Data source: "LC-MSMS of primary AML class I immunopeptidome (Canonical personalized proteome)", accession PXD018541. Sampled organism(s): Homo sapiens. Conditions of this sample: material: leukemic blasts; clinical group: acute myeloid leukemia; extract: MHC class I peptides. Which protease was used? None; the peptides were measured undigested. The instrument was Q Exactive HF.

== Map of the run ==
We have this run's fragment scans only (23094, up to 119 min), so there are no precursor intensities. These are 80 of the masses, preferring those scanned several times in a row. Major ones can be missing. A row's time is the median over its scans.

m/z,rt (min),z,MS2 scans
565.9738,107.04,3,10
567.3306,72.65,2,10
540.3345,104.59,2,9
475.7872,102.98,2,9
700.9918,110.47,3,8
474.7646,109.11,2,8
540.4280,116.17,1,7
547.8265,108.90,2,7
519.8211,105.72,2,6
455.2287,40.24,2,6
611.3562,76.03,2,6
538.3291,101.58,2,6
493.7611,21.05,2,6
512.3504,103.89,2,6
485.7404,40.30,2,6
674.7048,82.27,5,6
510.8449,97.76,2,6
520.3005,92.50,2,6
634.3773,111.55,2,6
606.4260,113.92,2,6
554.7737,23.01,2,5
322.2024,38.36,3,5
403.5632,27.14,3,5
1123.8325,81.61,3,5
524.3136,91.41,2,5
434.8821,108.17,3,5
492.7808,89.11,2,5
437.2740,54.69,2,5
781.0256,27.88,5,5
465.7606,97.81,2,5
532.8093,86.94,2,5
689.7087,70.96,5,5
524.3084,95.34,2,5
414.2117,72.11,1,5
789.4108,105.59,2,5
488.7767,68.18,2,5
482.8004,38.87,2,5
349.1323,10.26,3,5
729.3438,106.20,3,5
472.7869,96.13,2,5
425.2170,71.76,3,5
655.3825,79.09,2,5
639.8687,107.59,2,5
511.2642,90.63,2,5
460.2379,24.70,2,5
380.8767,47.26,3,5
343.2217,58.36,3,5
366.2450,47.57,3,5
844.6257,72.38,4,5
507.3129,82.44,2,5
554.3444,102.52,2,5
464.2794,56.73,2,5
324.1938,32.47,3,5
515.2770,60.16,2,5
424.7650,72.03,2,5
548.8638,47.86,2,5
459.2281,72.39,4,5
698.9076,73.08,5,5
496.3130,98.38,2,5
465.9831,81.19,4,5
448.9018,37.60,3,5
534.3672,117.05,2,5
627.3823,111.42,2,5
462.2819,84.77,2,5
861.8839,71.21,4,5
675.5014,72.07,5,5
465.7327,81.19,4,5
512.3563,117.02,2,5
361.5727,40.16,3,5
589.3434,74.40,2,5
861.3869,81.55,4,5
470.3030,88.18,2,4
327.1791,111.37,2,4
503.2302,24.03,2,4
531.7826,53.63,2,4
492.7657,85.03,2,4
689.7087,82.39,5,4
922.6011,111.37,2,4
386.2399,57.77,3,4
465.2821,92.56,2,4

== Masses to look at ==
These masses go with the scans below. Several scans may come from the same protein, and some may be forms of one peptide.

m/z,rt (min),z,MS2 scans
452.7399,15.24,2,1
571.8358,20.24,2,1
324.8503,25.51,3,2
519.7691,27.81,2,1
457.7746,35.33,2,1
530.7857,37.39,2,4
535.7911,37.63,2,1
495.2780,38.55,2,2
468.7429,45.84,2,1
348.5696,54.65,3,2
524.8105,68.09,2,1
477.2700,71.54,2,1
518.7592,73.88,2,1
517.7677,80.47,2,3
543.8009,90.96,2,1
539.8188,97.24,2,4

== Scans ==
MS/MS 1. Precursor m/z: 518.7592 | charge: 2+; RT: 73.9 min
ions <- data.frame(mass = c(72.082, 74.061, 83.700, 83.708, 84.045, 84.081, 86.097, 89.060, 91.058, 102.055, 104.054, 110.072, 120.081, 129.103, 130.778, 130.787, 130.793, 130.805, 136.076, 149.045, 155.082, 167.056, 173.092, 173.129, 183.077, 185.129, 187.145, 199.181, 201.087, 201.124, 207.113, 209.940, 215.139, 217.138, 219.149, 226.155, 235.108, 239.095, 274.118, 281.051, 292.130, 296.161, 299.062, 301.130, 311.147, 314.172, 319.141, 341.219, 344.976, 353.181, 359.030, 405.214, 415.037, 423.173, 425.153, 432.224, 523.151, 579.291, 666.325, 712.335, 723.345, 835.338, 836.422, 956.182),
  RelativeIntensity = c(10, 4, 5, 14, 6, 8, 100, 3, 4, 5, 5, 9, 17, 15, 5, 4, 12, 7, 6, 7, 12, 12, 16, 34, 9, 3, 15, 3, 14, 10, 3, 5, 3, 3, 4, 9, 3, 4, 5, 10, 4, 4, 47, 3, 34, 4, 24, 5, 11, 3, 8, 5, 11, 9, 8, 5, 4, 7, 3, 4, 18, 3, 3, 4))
Matches:
* EALGSFIYH (99%)
From: Integral membrane protein 2C (ITM2C, Q9NQX7)
Peak labels: immonium E-H2O 84.045 | immonium L/I 86.097 | a1 102.055 | immonium H 110.072 | immonium F 120.081 | immonium Y 136.076 | a2 173.092 | b2-H2O 183.077 | b2 201.087 | internal GSF-H2O 274.118 | internal GSF 292.130 | b3-H2O 296.161 | y2-H2O 301.130 | b3 314.172 | y2 319.141 | b4-H2O 353.181 | internal LGSF 405.214 | y3 432.224 | y4 579.291 | y5 666.325 | y6 723.345

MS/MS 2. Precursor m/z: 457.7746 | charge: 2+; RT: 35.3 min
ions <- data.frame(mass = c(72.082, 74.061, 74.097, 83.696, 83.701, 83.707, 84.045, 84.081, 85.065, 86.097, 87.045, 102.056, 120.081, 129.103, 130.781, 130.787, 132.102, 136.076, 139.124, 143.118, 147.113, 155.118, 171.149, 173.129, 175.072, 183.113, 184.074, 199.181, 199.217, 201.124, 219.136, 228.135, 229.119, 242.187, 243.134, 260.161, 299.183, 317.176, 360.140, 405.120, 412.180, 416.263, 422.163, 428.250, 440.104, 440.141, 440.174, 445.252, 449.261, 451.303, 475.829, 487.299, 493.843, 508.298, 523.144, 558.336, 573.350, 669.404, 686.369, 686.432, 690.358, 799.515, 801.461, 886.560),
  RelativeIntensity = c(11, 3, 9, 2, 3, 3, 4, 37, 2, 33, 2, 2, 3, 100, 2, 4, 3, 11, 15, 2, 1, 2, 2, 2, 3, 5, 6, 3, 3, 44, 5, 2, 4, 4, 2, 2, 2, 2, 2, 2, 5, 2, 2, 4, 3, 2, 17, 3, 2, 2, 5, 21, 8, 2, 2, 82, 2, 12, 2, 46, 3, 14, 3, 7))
Matches:
* DLKAARQL (99%)
From: Clusterin-associated protein 1 (CLUAP1, Q96AJ1)
Peak labels: immonium Q-NH3 84.045 | immonium K-NH3 84.081 | immonium L/I 86.097 | y1 132.102 | a2 201.124 | b2 229.119 | internal LK 242.187 | y2-NH3 243.134 | y2 260.161 | internal AAR 299.183 | y3 416.263 | b4 428.250 | precursor-NH3²⁺ 449.261 | y4 487.299 | y5 558.336 | y6-NH3 669.404 | y6 686.432 | y7 799.515

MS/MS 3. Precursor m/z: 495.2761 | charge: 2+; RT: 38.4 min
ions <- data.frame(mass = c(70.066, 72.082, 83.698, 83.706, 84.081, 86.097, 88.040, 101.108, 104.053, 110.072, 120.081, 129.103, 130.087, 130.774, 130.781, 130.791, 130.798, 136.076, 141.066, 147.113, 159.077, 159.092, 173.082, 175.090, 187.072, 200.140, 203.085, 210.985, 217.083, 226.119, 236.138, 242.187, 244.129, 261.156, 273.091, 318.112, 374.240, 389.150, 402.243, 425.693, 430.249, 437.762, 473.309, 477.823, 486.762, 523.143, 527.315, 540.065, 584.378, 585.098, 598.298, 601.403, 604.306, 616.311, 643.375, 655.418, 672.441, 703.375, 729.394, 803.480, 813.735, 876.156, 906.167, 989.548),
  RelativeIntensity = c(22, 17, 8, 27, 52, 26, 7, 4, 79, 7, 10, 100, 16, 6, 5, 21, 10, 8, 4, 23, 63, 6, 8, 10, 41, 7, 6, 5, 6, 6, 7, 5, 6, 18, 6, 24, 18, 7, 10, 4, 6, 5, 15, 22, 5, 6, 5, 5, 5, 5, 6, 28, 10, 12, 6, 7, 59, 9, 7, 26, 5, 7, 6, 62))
Matches:
* DAMAKVLNK (99%)
From: RRP15-like protein (RRP15, Q9Y3B9)
Peak labels: immonium V 72.082 | immonium K-NH3 84.081 | immonium L/I 86.097 | a1 88.040 | immonium K 101.108 | immonium M 104.053 | y1-H2O 129.103 | y1-NH3 130.087 | y1 147.113 | a2 159.077 | internal AM-CO 175.090 | b2 187.072 | internal AK 200.140 | internal AM 203.085 | y2-NH3 244.129 | y2 261.156 | b3 318.112 | y3 374.240 | b4 389.150 | y7²⁺ 402.243 | internal MAKV 430.249 | y8²⁺ 437.762 | y4 473.309 | precursor-NH3²⁺ 486.762 | y5-NH3 584.378 | b6-H2O 598.298 | y5 601.403 | b6 616.311 | y6-NH3 655.418 | y6 672.441 | b7 729.394 | y7 803.480 | precursor 989.548

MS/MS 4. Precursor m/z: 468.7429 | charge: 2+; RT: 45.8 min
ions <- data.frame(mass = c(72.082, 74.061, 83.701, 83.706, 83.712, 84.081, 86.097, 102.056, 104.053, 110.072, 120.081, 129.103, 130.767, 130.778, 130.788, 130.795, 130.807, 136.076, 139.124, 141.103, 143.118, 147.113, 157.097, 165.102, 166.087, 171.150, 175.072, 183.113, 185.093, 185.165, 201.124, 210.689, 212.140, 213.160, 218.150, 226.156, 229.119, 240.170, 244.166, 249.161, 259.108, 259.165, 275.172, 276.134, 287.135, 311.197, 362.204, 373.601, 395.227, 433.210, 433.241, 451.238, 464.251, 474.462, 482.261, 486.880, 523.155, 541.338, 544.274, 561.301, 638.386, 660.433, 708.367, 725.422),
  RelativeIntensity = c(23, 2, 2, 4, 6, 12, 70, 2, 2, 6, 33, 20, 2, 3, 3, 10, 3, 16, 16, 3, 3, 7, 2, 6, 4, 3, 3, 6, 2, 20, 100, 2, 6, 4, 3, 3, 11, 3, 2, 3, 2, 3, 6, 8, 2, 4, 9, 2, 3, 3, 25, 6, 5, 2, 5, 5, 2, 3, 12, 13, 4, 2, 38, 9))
Matches:
* DIFQASGAK (99%)
From: Plasma alpha-L-fucosidase (FUCA2, Q9BTY2)
Peak labels: immonium K-NH3 84.081 | immonium L/I 86.097 | immonium F 120.081 | y1-H2O 129.103 | y1 147.113 | a2 201.124 | y2 218.150 | b2 229.119 | y3 275.172 | internal FQ 276.134 | internal QAS 287.135 | y4 362.204 | y5 433.241 | y6-NH3 544.274 | y6 561.301 | y7 708.367

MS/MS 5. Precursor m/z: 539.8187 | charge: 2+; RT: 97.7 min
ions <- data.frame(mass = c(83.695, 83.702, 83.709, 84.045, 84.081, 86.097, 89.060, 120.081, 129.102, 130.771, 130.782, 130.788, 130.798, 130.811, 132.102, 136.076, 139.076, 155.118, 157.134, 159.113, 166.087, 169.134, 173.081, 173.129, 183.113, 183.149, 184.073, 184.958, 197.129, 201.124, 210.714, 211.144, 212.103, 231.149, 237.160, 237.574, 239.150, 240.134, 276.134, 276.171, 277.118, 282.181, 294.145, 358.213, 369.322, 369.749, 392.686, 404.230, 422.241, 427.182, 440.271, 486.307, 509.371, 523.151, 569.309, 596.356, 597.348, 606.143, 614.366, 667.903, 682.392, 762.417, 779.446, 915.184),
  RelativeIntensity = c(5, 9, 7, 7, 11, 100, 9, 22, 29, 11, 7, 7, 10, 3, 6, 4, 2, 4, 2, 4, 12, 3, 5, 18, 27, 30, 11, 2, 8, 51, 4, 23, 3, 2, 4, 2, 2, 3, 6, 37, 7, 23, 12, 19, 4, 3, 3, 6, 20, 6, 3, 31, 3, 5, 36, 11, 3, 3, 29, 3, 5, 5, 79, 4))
Matches:
* ISVPIFKQF (99%)
From: Vigilin (HDLBP, Q00341)
Peak labels: immonium Q-NH3 84.045 | immonium K-NH3 84.081 | immonium L/I 86.097 | immonium F 120.081 | y1 166.087 | internal VP-CO 169.134 | a2 173.129 | b2-H2O 183.113 | internal PI-CO 183.149 | internal VP 197.129 | b2 201.124 | internal PI 211.144 | y2-H2O 276.134 | internal FK 276.171 | y2-NH3 277.118 | b3-H2O 282.181 | y2 294.145 | internal PIF 358.213 | y3-H2O 404.230 | y3 422.241 | internal PIFK 486.307 | y4 569.309 | internal PIFKQ 614.366 | y5 682.392 | y6-NH3 762.417 | y6 779.446

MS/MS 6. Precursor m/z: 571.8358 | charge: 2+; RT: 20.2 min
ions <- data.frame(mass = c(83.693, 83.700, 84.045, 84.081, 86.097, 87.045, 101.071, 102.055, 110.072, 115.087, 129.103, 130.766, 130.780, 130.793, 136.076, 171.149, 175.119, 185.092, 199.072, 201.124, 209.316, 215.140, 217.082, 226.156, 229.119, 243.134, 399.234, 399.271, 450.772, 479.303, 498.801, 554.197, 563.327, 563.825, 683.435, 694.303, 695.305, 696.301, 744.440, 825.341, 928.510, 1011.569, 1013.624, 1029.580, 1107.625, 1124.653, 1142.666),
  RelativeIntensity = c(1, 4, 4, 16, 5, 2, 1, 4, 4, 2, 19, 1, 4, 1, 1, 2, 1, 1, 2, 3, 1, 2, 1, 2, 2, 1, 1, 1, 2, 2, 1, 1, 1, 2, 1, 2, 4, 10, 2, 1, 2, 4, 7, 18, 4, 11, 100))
Matches:
* ELRKRQAEL (90%)
From: Transcriptional adapter 3 (TADA3, O75528)
Peak labels: immonium E-H2O 84.045 | immonium K-NH3 84.081 | immonium L/I 86.097 | immonium Q 101.071 | a1 102.055 | a2 215.140 | b2 243.134 | b3 399.234 | y7²⁺ 450.772 | y8-NH3²⁺ 498.801 | precursor-NH3²⁺ 563.327 | b5 683.435 | y6 744.440 | b8 1011.569 | y8 1013.624 | precursor 1142.666

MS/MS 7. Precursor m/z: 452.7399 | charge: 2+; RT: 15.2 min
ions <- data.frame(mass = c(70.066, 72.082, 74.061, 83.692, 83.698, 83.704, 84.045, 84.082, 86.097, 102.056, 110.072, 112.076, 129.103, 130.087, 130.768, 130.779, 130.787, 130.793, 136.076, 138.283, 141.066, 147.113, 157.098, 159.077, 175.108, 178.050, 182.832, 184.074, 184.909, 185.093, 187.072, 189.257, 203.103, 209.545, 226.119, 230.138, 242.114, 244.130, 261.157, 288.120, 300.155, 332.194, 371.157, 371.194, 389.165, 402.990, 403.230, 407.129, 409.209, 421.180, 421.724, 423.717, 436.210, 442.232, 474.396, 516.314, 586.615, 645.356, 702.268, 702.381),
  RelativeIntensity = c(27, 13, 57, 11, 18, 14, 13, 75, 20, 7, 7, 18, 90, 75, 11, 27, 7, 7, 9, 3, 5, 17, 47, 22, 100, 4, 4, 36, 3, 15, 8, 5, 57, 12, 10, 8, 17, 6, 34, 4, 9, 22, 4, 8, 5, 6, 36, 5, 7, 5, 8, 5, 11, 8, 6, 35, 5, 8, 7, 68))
Matches:
* TTGELAANK (99%)
From: Melanoma-associated antigen D1 (MAGED1, Q9Y5V3)
Peak labels: a1 74.061 | immonium E-H2O 84.045 | immonium K-NH3 84.082 | immonium L/I 86.097 | immonium E 102.056 | y1-H2O 129.103 | y1-NH3 130.087 | internal TG-H2O 141.066 | y1 147.113 | internal TG 159.077 | a2 175.108 | b2-H2O 185.093 | internal GE 187.072 | b2 203.103 | b3-H2O 242.114 | y2-NH3 244.130 | y2 261.157 | internal TGE 288.120 | internal GEL 300.155 | y3 332.194 | b4-H2O 371.157 | internal GELA 371.194 | b4 389.165 | y4 403.230 | y5 516.314 | y6 645.356 | y7 702.381

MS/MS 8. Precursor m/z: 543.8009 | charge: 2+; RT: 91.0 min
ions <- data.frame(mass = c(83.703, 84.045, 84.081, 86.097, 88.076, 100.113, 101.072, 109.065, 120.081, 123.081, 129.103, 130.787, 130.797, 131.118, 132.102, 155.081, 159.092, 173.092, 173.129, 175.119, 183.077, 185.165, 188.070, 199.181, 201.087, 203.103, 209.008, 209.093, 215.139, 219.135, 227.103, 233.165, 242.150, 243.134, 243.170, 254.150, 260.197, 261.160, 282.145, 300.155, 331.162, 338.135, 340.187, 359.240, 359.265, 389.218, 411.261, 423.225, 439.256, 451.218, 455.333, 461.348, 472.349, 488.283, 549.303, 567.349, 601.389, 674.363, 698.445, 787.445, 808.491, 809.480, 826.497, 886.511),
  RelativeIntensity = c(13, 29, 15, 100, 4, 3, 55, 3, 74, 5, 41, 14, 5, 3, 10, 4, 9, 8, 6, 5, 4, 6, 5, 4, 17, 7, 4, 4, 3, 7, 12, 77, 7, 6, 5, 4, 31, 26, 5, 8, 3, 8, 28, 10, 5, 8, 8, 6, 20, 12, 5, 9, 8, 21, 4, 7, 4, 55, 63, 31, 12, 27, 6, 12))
Matches:
* EAVLWEALR (99%)
From: Melanoma-associated antigen D1 (MAGED1, Q9Y5V3) (or a close relative)
Peak labels: immonium E-H2O 84.045 | immonium L/I 86.097 | immonium W 159.092 | a2 173.092 | y1 175.119 | b2-H2O 183.077 | b2 201.087 | b3-H2O 282.145 | b3 300.155 | y3 359.240 | y4 488.283 | y5 674.363 | y6 787.445 | y7 886.511
Probable second peptide in the scan: FLQPELVKL (2+), giving y1 132.102 | y2 260.197 | b2 261.160 | y3 359.265 | b3 389.218 | y4 472.349 | y5 601.389 | y6 698.445

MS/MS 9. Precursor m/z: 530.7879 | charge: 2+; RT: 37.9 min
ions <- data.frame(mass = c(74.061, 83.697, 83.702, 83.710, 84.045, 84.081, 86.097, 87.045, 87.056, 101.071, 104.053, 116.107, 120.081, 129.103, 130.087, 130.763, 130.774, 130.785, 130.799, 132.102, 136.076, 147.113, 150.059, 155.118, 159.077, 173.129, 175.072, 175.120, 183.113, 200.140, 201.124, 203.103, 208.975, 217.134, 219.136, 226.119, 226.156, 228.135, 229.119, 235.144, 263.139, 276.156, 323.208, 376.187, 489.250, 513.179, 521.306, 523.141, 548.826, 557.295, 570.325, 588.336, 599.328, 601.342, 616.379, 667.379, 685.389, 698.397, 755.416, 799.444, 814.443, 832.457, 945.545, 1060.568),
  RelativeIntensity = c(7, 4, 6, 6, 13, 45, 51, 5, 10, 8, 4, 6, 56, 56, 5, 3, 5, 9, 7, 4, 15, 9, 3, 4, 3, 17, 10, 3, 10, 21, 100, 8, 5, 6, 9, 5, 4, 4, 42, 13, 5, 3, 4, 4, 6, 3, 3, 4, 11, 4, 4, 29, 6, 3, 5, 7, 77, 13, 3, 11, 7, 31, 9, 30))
Matches:
* DIFPPKSEK (99%)
From: Migration and invasion-inhibitory protein (MIIP, Q5JXC2)
Peak labels: immonium E-H2O 84.045 | immonium K-NH3 84.081 | immonium L/I 86.097 | immonium F 120.081 | y1-H2O 129.103 | y1-NH3 130.087 | y1 147.113 | a2 201.124 | internal PK 226.156 | b2 229.119 | y2 276.156 | internal PPK 323.208 | b3 376.187 | y5-H2O 570.325 | y5 588.336 | y6-H2O 667.379 | y6 685.389 | y7-H2O 814.443 | y7 832.457 | y8 945.545 | precursor 1060.568

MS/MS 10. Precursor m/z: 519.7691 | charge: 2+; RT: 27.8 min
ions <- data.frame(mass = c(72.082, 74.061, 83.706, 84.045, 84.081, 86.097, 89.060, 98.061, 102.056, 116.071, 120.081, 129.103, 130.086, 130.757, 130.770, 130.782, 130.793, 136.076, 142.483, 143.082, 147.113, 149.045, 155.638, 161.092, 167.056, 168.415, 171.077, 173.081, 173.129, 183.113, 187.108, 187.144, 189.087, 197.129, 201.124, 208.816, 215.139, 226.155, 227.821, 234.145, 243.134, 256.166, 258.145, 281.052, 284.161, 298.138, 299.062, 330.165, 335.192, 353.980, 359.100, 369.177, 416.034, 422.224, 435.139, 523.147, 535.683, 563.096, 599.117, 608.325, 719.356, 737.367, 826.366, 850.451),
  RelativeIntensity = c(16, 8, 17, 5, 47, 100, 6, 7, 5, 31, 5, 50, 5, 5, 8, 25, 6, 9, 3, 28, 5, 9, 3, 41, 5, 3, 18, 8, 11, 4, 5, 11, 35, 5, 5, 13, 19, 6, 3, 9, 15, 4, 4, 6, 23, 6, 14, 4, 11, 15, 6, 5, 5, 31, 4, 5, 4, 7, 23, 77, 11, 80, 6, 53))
Matches:
* STLESVSTSK (99%)
From: E3 UFM1-protein ligase 1 (UFL1, O94874)
Peak labels: immonium V 72.082 | immonium T 74.061 | immonium E-H2O 84.045 | immonium K-NH3 84.081 | immonium L/I 86.097 | immonium E 102.056 | y1-H2O 129.103 | y1-NH3 130.086 | y1 147.113 | a2 161.092 | b2-H2O 171.077 | internal SV 187.108 | internal TL-CO 187.144 | b2 189.087 | internal TL-H2O 197.129 | internal TL 215.139 | y2 234.145 | internal LE 243.134 | b3-H2O 284.161 | internal LES 330.165 | y3 335.192 | y4 422.224 | y6 608.325 | y7-H2O 719.356 | y7 737.367 | y8 850.451

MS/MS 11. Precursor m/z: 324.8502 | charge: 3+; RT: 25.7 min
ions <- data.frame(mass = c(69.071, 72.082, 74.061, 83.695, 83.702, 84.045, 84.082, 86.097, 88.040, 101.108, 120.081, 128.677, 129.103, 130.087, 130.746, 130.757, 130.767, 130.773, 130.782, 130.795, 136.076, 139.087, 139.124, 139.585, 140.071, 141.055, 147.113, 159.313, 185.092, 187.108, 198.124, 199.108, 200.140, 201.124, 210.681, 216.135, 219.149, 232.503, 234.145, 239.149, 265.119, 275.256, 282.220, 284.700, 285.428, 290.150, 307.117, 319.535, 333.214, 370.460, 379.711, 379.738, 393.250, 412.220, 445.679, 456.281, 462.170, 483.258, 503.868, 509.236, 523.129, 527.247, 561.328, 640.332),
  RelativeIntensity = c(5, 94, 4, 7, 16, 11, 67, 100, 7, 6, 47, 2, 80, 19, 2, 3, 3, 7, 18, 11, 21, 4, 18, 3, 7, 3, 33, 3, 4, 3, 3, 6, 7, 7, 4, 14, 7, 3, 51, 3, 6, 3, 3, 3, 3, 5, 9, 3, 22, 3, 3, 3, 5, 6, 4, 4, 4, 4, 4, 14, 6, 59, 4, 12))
Matches:
* SNLPDIVSK (90%)
From: N-alpha-acetyltransferase 16, NatA auxiliary subunit (NAA16, Q6N069)
Peak labels: immonium V 72.082 | y1²⁺ 74.061 | immonium K-NH3 84.082 | immonium L/I 86.097 | immonium D 88.040 | immonium K 101.108 | y1-H2O 129.103 | y1-NH3 130.087 | y1 147.113 | internal VS 187.108 | y2-H2O 216.135 | y2 234.145 | y3 333.214 | b4 412.220 | b5-H2O 509.236 | b5 527.247 | y5 561.328 | b6 640.332

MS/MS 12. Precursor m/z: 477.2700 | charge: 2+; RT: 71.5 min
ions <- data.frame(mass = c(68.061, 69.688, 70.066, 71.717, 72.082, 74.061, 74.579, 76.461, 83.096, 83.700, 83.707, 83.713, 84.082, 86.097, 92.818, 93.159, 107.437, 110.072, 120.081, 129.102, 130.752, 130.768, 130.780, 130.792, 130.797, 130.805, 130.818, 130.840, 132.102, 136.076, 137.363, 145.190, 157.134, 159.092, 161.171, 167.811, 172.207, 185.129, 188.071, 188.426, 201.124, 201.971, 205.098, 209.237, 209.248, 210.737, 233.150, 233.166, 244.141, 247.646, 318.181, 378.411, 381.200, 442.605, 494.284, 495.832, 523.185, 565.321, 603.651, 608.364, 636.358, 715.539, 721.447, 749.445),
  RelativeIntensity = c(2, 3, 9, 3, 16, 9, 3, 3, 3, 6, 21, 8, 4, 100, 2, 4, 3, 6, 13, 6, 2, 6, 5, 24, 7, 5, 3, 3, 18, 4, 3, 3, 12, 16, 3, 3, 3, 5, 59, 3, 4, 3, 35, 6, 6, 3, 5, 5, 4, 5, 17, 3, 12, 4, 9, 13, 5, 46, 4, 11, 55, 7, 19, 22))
Matches:
* RSHLAALW (99%)
From: Basigin (BSG, P35613)
Peak labels: immonium L/I 86.097 | immonium H 110.072 | internal LA-CO 157.134 | immonium W 159.092 | internal LA 185.129 | y1 205.098 | b2 244.141 | b4²⁺ 247.646 | y2 318.181 | b3 381.200 | b4 494.284 | b5 565.321 | a6 608.364 | b6 636.358 | a7 721.447 | b7 749.445

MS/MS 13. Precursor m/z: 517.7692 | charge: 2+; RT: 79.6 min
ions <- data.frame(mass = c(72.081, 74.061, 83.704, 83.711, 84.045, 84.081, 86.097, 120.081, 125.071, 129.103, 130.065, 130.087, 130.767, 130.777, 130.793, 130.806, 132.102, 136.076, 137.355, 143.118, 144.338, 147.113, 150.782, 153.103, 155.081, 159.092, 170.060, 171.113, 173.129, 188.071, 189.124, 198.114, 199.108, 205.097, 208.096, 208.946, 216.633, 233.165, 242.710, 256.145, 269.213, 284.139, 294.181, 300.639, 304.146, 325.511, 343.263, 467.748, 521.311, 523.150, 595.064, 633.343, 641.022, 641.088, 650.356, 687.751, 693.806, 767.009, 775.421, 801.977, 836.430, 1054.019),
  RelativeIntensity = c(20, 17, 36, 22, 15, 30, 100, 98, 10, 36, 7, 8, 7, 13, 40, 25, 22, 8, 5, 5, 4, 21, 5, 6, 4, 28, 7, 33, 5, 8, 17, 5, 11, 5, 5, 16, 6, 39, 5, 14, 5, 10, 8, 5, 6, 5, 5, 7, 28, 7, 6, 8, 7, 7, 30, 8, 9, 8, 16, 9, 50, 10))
Matches:
* TPWEGGLFK (95%)
From: SUMO-conjugating enzyme UBC9 (UBE2I, P63279)
Peak labels: a1 74.061 | immonium E-H2O 84.045 | immonium K-NH3 84.081 | immonium L/I 86.097 | immonium F 120.081 | y1-H2O 129.103 | y1-NH3 130.087 | y1 147.113 | immonium W 159.092 | a2 171.113 | b2 199.108 | internal PW-CO 256.145 | internal PW 284.139 | y2 294.181 | y5 521.311 | y6 650.356 | y7 836.430

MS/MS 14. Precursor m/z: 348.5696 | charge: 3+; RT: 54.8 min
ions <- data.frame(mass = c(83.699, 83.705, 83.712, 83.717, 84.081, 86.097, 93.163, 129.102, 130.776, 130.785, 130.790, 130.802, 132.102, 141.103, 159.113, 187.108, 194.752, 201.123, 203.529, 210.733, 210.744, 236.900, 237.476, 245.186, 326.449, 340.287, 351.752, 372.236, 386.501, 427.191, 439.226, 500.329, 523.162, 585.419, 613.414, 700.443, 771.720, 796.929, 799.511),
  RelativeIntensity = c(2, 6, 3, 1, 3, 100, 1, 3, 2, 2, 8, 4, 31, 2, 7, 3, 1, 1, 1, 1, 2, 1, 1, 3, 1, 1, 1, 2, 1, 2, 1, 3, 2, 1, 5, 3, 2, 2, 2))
Matches:
* RSKKLSVLI (99%)
From: Structural maintenance of chromosomes protein 4 (SMC4, Q9NTJ3)
Peak labels: immonium K-NH3 84.081 | immonium L/I 86.097 | y1 132.102 | internal SV-CO 159.113 | internal SV 187.108 | internal LS 201.123 | y2 245.186 | b3 372.236 | b4 500.329 | a5 585.419 | b5 613.414 | b6 700.443 | b7 799.511

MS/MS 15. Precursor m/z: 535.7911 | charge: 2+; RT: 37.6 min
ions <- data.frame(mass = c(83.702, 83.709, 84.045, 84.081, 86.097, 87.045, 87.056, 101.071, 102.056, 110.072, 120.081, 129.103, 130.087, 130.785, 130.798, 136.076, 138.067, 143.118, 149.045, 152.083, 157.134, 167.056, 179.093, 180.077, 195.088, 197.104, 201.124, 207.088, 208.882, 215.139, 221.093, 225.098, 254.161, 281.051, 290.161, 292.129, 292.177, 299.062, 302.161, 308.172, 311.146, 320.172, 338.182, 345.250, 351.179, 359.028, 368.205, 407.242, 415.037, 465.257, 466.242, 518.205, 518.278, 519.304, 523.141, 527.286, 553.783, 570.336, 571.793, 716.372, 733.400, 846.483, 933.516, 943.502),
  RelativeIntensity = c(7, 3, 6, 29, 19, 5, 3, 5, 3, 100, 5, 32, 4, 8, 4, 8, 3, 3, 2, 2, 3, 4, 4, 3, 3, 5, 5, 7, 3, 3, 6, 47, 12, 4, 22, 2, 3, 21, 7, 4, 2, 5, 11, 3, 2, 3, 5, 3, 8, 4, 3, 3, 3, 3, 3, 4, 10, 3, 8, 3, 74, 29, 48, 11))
Matches:
* HSLPAVRQY (99%)
From: 26S proteasome non-ATPase regulatory subunit 6 (PSMD6, Q15008)
Peak labels: immonium Q-NH3 84.045 | immonium L/I 86.097 | immonium Q 101.071 | immonium H 110.072 | immonium Y 136.076 | a2 197.104 | internal SL 201.124 | b2-H2O 207.088 | b2 225.098 | y2-H2O 292.129 | b3-H2O 320.172 | b3 338.182 | y3 466.242 | y6-NH3 716.372 | y6 733.400 | y7 846.483 | y8 933.516

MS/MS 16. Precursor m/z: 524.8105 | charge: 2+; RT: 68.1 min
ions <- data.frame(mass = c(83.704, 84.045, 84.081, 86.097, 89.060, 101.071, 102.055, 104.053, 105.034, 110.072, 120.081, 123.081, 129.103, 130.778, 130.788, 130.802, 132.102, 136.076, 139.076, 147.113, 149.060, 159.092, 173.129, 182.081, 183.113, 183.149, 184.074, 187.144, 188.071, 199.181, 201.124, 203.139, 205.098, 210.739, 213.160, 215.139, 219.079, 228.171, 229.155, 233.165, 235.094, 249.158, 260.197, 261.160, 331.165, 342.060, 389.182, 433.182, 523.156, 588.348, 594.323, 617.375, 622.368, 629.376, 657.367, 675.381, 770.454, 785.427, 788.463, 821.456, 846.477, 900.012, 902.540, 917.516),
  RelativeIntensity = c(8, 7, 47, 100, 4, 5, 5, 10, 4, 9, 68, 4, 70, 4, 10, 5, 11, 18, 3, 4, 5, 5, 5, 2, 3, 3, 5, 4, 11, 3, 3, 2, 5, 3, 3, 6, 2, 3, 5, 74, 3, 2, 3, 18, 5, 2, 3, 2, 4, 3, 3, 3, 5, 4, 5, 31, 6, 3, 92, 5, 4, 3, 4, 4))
Matches:
* FIISRTQAL (95%)
From: Transportin-1 (TNPO1, Q92973)
Peak labels: immonium Q-NH3 84.045 | immonium L/I 86.097 | immonium Q 101.071 | immonium F 120.081 | y1 132.102 | internal IS-CO 173.129 | internal IS-H2O 183.113 | internal IS 201.124 | y2 203.139 | a2 233.165 | b2 261.160 | y5 588.348 | b5 617.375 | y6-H2O 657.367 | y6 675.381 | y7-H2O 770.454 | y7 788.463 | b7 846.477 | b8 917.516

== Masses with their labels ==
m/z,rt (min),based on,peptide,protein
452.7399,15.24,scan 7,TTGELAANK,MAGED1
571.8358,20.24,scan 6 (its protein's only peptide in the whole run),ELRKRQAEL,TADA3 (rests on one peptide)
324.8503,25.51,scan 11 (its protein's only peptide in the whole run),SNLPDIVSK,NAA16 (rests on one peptide)
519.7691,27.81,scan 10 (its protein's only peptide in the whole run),STLESVSTSK,UFL1 (rests on one peptide)
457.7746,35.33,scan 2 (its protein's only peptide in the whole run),DLKAARQL,CLUAP1 (rests on one peptide)
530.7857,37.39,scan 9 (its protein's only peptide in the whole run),DIFPPKSEK,MIIP (rests on one peptide)
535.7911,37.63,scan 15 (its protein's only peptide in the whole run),HSLPAVRQY,PSMD6 (rests on one peptide)
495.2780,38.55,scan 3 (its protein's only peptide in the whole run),DAMAKVLNK,RRP15 (rests on one peptide)
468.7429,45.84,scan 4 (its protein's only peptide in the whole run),DIFQASGAK,FUCA2 (rests on one peptide)
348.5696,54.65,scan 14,RSKKLSVLI,SMC4
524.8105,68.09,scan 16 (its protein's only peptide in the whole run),FIISRTQAL,TNPO1 (rests on one peptide)
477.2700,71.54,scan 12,RSHLAALW,BSG
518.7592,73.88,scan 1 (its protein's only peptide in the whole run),EALGSFIYH,ITM2C (rests on one peptide)
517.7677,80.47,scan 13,TPWEGGLFK,UBE2I
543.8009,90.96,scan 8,EAVLWEALR,MAGED1 (or a close relative)
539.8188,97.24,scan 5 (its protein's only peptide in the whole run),ISVPIFKQF,HDLBP (rests on one peptide)

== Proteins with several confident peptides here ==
- Scans 7 and 8: 2 peptides of Melanoma-associated antigen D1 (MAGED1, Q9Y5V3). These scans cover residues 133-141 and 579-587 of its 778 residues. 1 of the peptides could also come from a close relative.